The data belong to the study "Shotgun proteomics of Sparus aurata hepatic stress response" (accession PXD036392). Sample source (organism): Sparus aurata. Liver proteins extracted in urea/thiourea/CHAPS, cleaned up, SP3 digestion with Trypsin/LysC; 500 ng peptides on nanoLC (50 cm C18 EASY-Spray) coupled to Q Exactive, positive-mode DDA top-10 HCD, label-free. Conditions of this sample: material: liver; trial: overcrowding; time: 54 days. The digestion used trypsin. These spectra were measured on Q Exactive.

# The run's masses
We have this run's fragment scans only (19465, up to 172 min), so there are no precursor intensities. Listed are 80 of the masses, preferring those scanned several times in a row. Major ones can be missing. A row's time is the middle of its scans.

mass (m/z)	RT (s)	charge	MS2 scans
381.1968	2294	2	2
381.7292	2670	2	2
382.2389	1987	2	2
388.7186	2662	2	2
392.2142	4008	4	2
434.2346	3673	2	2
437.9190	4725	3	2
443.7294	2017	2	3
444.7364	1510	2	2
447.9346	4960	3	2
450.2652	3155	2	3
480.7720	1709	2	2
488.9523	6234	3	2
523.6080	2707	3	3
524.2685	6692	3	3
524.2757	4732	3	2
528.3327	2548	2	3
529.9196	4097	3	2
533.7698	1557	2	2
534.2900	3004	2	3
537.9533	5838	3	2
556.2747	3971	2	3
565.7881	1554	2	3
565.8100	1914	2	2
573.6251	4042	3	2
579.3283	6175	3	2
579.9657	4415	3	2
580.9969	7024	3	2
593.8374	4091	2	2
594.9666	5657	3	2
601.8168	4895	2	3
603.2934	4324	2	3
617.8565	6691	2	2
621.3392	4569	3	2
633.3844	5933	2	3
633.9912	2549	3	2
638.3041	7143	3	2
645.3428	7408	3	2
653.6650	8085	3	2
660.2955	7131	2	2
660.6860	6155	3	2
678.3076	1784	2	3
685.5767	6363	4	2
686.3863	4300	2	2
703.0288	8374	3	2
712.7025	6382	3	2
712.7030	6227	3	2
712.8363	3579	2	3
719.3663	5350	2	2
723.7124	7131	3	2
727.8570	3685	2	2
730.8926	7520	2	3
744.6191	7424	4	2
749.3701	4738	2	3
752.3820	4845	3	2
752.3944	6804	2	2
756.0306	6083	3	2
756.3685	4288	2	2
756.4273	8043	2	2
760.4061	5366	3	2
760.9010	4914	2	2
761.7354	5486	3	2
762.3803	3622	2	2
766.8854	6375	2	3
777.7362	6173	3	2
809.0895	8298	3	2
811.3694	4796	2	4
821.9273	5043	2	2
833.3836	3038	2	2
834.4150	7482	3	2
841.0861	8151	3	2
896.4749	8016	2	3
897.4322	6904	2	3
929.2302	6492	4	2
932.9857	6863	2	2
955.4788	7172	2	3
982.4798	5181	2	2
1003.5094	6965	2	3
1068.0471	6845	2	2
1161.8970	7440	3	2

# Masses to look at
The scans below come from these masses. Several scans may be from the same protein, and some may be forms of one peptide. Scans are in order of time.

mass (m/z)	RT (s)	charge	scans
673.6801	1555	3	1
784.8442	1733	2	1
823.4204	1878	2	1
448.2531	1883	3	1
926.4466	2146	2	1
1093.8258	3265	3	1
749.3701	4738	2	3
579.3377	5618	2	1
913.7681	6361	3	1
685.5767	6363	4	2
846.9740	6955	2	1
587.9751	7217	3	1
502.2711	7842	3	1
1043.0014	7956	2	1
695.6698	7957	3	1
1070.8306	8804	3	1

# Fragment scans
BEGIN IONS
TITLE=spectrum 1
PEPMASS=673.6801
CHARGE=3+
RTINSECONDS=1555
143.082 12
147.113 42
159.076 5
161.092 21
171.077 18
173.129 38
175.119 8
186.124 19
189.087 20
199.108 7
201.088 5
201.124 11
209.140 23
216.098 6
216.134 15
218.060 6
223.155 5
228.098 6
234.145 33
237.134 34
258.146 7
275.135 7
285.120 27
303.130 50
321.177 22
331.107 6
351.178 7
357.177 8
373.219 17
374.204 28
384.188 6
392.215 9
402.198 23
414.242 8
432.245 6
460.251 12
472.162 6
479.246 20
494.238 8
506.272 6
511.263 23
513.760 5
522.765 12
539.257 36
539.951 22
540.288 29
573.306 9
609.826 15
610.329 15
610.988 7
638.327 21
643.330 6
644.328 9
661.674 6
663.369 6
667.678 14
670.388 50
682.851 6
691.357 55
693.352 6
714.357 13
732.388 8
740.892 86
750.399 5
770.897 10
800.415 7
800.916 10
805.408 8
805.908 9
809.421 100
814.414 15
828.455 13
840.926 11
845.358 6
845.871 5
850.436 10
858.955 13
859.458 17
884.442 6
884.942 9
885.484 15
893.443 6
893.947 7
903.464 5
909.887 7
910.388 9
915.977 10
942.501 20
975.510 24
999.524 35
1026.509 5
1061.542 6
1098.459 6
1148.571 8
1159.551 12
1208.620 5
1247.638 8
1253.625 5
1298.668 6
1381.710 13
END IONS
Plausible peptides:
* STNVHVYSRPGASAISASSK (99%)
Assigned peaks: [(147.113, "y1+"), (159.076, "int. AS"), (161.092, "y3++"), (171.077, "b2-H2O+"), (173.129, "int. IS-CO"), (189.087, "b2+"), (201.124, "int. IS"), (209.140, "int. VH-CO"), (216.098, "int. TN"), (216.134, "y2-H2O+"), (234.145, "y2+"), (237.134, "int. VH"), (275.135, "a3+"), (285.120, "b3-H2O+"), (303.130, "b3+"), (321.177, "y3+"), (351.178, "int. NVH"), (374.204, "y4-H2O+"), (384.188, "b4-H2O+"), (392.215, "y4+"), (402.198, "b4+"), (479.246, "y5+"), (506.272, "int. VYSR"), (511.263, "a5+"), (513.760, "b9-H2O++"), (522.765, "b9++"), (539.257, "b5+"), (609.826, "y13++"), (610.329, "a6+"), (610.988, "y18+++"), (638.327, "b6+"), (663.369, "y7+"), (667.678, "precursor-H2O+++"), (691.357, "y14++"), (714.357, "b14++"), (732.388, "y8-H2O+"), (740.892, "y15++"), (750.399, "y8+"), (770.897, "b15++"), (800.415, "y16-H2O++"), (800.916, "y16-H2O++ isotope"), (805.408, "b16-H2O++"), (805.908, "b16-H2O++ isotope"), (809.421, "y16++"), (814.414, "b16++"), (840.926, "b17-H2O++"), (850.436, "y17-NH3++"), (858.955, "y17++"), (859.458, "y17++ isotope"), (884.442, "b18-H2O++"), (884.942, "b18-NH3++"), (893.443, "b18++"), (893.947, "b18++ isotope"), (915.977, "y18++"), (975.510, "y11+"), (1026.509, "b9-H2O+"), (1381.710, "y14+")]

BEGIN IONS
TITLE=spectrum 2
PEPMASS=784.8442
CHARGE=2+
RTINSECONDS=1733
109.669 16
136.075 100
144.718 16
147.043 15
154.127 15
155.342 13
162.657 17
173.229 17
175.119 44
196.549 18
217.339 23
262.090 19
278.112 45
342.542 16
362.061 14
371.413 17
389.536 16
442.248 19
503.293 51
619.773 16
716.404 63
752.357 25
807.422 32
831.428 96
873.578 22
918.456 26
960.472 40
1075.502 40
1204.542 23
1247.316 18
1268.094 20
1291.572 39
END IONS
Plausible peptides:
* YNSEDEDNVTQVR (99%)
Assigned peaks: [(136.075, "imm Y"), (175.119, "y1+"), (278.112, "b2+"), (503.293, "y4+"), (716.404, "y6+"), (831.428, "y7+"), (960.472, "y8+"), (1075.502, "y9+"), (1204.542, "y10+"), (1291.572, "y11+")]

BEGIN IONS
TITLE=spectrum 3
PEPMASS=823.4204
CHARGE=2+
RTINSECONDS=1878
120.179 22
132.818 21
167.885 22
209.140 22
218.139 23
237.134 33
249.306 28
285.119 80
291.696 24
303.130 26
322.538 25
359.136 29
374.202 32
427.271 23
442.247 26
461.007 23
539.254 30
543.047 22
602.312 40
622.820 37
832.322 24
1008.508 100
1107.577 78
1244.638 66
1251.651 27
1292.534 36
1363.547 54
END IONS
Against scan 1, this peptide measures about 373.19 Da lighter. Shared peaks include that scan's b3+ and b5+. Moved by the same mass, divided by the ion's charge: that scan's y11+ to 602.312 (y7+ here), y14+ to 1008.508 (y10+ here), y16++ to 622.820 (y12++ here).
Plausible peptides:
* STNVHVYSRPGASAIS (90%)
Assigned peaks: [(209.140, "int. VH-CO"), (237.134, "int. VH"), (285.119, "b3-H2O+"), (303.130, "b3+"), (539.254, "b5+"), (602.312, "y7+"), (622.820, "y12++"), (1008.508, "y10+"), (1107.577, "y11+"), (1244.638, "y12+")]

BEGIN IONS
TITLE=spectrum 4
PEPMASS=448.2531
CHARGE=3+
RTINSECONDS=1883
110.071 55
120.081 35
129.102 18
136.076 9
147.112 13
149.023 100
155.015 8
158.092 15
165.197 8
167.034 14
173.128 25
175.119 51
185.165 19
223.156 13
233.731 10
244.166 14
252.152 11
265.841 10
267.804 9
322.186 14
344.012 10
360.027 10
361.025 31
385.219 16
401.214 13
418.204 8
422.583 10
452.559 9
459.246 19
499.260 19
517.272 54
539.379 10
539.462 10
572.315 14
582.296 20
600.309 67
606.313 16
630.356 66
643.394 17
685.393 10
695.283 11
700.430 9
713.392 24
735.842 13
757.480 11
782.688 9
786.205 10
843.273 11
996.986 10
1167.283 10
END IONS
Plausible peptides:
* RVENTLIVNER (99%)
Assigned peaks: [(120.081, "b2-NH3++"), (158.092, "y1-NH3+"), (175.119, "y1+"), (385.219, "b3+"), (418.204, "y3+"), (499.260, "b4+"), (517.272, "y4+"), (572.315, "a5+"), (582.296, "b5-H2O+"), (600.309, "b5+"), (630.356, "y5+"), (685.393, "a6+"), (713.392, "b6+")]

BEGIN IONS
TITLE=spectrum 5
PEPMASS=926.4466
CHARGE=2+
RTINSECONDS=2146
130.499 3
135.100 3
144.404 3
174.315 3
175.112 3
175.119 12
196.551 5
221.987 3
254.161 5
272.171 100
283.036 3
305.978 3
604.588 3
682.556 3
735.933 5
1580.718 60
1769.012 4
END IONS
Plausible peptides:
* FSTVAGESGSADTVRDPR (60%)
Assigned peaks: [(175.119, "y1+"), (254.161, "y2-H2O+"), (272.171, "y2+"), (1580.718, "b16+")]

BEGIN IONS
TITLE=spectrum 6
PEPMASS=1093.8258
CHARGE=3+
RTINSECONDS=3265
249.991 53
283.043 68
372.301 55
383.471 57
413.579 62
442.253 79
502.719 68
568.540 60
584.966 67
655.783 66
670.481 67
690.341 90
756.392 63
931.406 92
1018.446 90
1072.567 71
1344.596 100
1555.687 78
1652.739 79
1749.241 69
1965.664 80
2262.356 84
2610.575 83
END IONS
Plausible peptides:
* TVRDDQSESPSAAGQVSEEESGETINSDINK (60%)
Assigned peaks: [(690.341, "y6+"), (931.406, "b8+"), (1018.446, "b9+"), (1344.596, "b13+")]

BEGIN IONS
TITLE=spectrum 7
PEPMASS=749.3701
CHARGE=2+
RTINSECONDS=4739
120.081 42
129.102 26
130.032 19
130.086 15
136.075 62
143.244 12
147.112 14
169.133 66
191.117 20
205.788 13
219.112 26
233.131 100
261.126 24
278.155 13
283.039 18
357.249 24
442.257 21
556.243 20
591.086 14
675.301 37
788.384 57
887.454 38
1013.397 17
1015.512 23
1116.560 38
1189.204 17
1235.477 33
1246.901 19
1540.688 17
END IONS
Plausible peptides:
* AFYTQVLNEQER (99%)
Assigned peaks: [(120.081, "imm F"), (136.075, "imm Y"), (191.117, "a2+"), (219.112, "b2+"), (675.301, "y5+"), (788.384, "y6+"), (887.454, "y7+"), (1015.512, "y8+"), (1116.560, "y9+")]

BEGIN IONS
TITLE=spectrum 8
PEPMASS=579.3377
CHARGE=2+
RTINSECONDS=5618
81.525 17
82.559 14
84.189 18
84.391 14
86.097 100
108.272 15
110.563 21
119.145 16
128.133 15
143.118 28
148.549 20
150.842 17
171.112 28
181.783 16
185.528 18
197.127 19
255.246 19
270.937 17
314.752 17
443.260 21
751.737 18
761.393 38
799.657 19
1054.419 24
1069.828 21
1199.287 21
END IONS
Plausible peptides:
* GILLFGNPAQK (90%)
Assigned peaks: [(86.097, "imm L/I"), (143.118, "a2+"), (171.112, "b2+"), (443.260, "y4+"), (761.393, "y7+")]

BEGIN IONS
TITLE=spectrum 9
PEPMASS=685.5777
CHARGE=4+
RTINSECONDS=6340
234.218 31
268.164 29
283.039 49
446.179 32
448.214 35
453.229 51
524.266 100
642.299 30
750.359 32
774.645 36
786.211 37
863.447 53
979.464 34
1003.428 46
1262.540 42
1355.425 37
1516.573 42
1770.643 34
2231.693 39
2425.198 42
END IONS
Plausible peptides:
* MAHLAPELPAVAEFSTAETMGHSADR (90%)
Assigned peaks: [(268.164, "int. PAV"), (448.214, "y4+"), (453.229, "b4+"), (524.266, "b5+"), (642.299, "y6+"), (750.359, "b7+"), (863.447, "b8+"), (1003.428, "y9+"), (1262.540, "y12+")]

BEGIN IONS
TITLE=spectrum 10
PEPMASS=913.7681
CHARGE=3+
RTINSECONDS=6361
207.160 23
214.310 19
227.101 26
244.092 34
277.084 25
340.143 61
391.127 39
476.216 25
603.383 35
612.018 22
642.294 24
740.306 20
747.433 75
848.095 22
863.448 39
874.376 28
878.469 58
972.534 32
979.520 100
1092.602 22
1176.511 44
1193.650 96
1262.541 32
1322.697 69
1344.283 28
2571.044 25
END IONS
Same neutral mass as scan 9, at another charge and at about the same time. The peaks in common include scan 9's b8+, y6+ and y12+.
Plausible peptides:
* MAHLAPELPAVAEFSTAETMGHSADR (60%)
Assigned peaks: [(340.143, "b3+"), (642.294, "y6+"), (863.448, "b8+"), (874.376, "y8+"), (1262.541, "y12+")]
Looks chimeric with: GGEM[+15.9949]IETLTMGSTTLIR (2+, m/z 913.46): b3+ 244.092, b4+ 391.127, y5+ 603.383, y7+ 747.433, y8+ 878.469, y9+ 979.520, y10+ 1092.602, y11+ 1193.650, y12+ 1322.697

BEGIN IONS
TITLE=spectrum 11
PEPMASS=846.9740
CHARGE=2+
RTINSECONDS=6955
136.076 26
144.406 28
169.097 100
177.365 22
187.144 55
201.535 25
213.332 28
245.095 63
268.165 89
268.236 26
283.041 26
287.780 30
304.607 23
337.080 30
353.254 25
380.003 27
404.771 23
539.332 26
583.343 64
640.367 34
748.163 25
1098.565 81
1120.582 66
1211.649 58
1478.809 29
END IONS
Plausible peptides:
* TIPAVITEDLGPPLEK (90%)
Assigned peaks: [(187.144, "a2+"), (268.165, "int. PAV"), (583.343, "y5+"), (640.367, "y6+"), (1098.565, "y10+"), (1211.649, "y11+"), (1478.809, "y14+")]

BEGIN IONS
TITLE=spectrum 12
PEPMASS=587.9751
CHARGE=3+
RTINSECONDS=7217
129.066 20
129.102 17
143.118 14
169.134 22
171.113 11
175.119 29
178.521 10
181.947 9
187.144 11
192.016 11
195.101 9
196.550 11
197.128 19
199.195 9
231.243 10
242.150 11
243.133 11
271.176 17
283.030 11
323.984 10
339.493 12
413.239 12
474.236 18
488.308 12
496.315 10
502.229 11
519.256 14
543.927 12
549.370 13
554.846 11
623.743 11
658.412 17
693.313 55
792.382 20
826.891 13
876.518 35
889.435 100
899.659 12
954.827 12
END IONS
Plausible peptides:
* LGANYLQLPVNC[+57.0215]PFR (99%)
Assigned peaks: [(143.118, "a2+"), (171.113, "b2+"), (175.119, "y1+"), (242.150, "b3+"), (502.229, "b5-NH3+"), (519.256, "b5+"), (693.313, "y5+"), (792.382, "y6+"), (889.435, "y7+")]

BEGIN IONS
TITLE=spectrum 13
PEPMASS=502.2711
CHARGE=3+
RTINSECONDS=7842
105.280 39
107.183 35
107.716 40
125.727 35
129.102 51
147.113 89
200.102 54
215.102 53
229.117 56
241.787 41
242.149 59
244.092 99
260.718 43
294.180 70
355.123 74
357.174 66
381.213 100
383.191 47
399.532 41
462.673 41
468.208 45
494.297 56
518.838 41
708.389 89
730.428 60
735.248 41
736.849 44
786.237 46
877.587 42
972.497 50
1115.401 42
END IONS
Plausible peptides:
* AQDAGLLQDVISFK (90%)
Assigned peaks: [(129.102, "y1-H2O+"), (147.113, "y1+"), (200.102, "b2+"), (242.149, "int. AGL"), (244.092, "int. DAG"), (294.180, "y2+"), (357.174, "int. LQD"), (381.213, "y3+"), (494.297, "y4+"), (708.389, "y6+")]

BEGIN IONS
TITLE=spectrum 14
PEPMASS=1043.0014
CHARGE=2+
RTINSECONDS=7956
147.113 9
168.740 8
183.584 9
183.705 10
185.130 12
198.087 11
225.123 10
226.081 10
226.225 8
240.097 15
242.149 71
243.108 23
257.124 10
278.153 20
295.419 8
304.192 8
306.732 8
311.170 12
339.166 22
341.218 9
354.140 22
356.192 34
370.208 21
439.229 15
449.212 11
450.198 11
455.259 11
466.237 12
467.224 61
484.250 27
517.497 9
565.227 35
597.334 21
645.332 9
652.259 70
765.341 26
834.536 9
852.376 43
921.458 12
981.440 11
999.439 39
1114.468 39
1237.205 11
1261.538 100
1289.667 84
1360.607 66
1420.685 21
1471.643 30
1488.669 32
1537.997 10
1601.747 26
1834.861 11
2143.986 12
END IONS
Plausible peptides:
* IQQNLQVFDFSLSGDDMK (99%)
Assigned peaks: [(147.113, "y1+"), (225.123, "b2-NH3+"), (242.149, "b2+"), (243.108, "int. QN"), (257.124, "int. QQ"), (278.153, "y2+"), (341.218, "int. LQV"), (356.192, "int. QNL"), (370.208, "b3+"), (455.259, "int. NLQV"), (466.237, "b4-H2O+"), (467.224, "b4-NH3+"), (484.250, "b4+"), (565.227, "y5+"), (597.334, "b5+"), (652.259, "y6+"), (765.341, "y7+"), (852.376, "y8+"), (981.440, "y9-H2O+"), (999.439, "y9+"), (1114.468, "y10+"), (1261.538, "y11+"), (1360.607, "y12+"), (1471.643, "y13-NH3+"), (1488.669, "y13+"), (1601.747, "y14+")]

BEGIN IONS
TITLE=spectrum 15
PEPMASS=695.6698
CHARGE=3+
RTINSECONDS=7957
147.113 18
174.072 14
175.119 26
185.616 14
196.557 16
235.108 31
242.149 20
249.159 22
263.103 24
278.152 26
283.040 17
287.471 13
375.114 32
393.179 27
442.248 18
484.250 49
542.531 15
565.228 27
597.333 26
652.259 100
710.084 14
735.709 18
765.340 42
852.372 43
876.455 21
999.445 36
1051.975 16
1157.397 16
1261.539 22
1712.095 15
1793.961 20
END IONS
The same neutral mass as scan 14, in a different charge state and at about the same time. Recurring here: that scan's y1+, y2+, y5+, y6+, y7+, y8+, y9+ and y11+.
Plausible peptides:
* IQQNLQVFDFSLSGDDMK (99%)
Assigned peaks: [(147.113, "y1+"), (235.108, "int. FS"), (242.149, "b2+"), (263.103, "int. FD"), (278.152, "y2+"), (375.114, "int. SGDD"), (393.179, "y3+"), (484.250, "b4+"), (565.228, "y5+"), (597.333, "b5+"), (652.259, "y6+"), (765.340, "y7+"), (852.372, "y8+"), (999.445, "y9+"), (1261.539, "y11+")]

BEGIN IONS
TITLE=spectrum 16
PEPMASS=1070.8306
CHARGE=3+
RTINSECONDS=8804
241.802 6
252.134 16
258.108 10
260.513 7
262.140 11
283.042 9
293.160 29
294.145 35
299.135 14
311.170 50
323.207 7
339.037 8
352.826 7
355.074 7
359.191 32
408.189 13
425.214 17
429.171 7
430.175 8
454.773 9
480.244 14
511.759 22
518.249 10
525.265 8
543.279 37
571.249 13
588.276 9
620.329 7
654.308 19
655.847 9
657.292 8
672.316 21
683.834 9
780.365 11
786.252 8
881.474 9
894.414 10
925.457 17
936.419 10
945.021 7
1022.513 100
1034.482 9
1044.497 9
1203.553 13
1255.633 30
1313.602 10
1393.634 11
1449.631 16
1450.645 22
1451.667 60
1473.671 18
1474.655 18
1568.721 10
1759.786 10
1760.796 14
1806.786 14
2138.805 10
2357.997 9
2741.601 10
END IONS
Plausible peptides:
* NPVNYFAEVEQLAFDPSNMPPGVEPSPDK + a sodium ion in place of a proton (+21.982 Da) (site open) (40%)
Assigned peaks: [(252.134, "int. PPG"), (262.140, "y2+"), (293.160, "b3-H2O+"), (294.145, "b3-NH3+"), (299.135, "int. PSN"), (311.170, "b3+"), (359.191, "y3+"), (408.189, "b4-NH3+"), (425.214, "b4+"), (430.175, "int. PSNM"), (480.244, "int. PPGVE"), (511.759, "y10++"), (525.265, "y5-H2O+"), (543.279, "y5+"), (571.249, "b5-NH3+"), (588.276, "b5+"), (654.308, "y6-H2O+"), (672.316, "y6+"), (925.457, "y9+"), (1022.513, "y10+"), (1034.482, "b9+"), (1393.634, "y25++"), (1450.645, "y26++"), (1451.667, "y14+"), (1759.786, "b15+"), (1760.796, "b15+ isotope")]

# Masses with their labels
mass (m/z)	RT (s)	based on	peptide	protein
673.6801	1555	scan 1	STNVHVYSRPGASAISASSK	CAT
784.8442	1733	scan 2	YNSEDEDNVTQVR	CAT
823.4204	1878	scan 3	STNVHVYSRPGASAIS	CAT
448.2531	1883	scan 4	RVENTLIVNER	CHKB
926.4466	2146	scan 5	FSTVAGESGSADTVRDPR (uncertain)	CAT, if the peptide is right
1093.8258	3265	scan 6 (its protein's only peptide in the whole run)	TVRDDQSESPSAAGQVSEEESGETINSDINK (uncertain)	plekho2, if the peptide is right (rests on one peptide)
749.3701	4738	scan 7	AFYTQVLNEQER	CAT
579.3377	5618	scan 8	GILLFGNPAQK	ACADVL
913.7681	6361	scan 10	MAHLAPELPAVAEFSTAETMGHSADR (uncertain)	HADHB, if the peptide is right
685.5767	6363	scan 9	MAHLAPELPAVAEFSTAETMGHSADR	HADHB
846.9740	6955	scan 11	TIPAVITEDLGPPLEK	CHKB
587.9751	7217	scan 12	LGANYLQLPVNC[+57.0215]PFR	CAT
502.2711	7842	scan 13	AQDAGLLQDVISFK	HADHB
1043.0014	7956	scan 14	IQQNLQVFDFSLSGDDMK	akr1a1a
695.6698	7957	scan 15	IQQNLQVFDFSLSGDDMK	akr1a1a
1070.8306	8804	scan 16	NPVNYFAEVEQLAFDPSNMPPGVEPSPDK with a sodium ion in place of a proton (+21.982 Da) (unlocalised) (only a guess)	CAT, if the peptide is right

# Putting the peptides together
- Scans 1, 2, 3, 7 and 12: 5 peptides of Catalase (CAT, M9P0A8). These scans cover residues 366-380, 432-456 and 509-528 of its 529 residues. Scans 5 and 16 may belong here too.
- Scans 4 and 11: 2 peptides of Ethanolamine kinase (CHKB, A0A671Y8H0). These scans cover residues 78-93 and 95-105 of its 487 residues.
- Scans 9 and 13: 2 peptides of Trifunctional enzyme subunit beta, mitochondrial (HADHB, A0A671VLM2). These scans cover residues 213-238 and 264-277 of its 483 residues. Scan 10 may belong here too.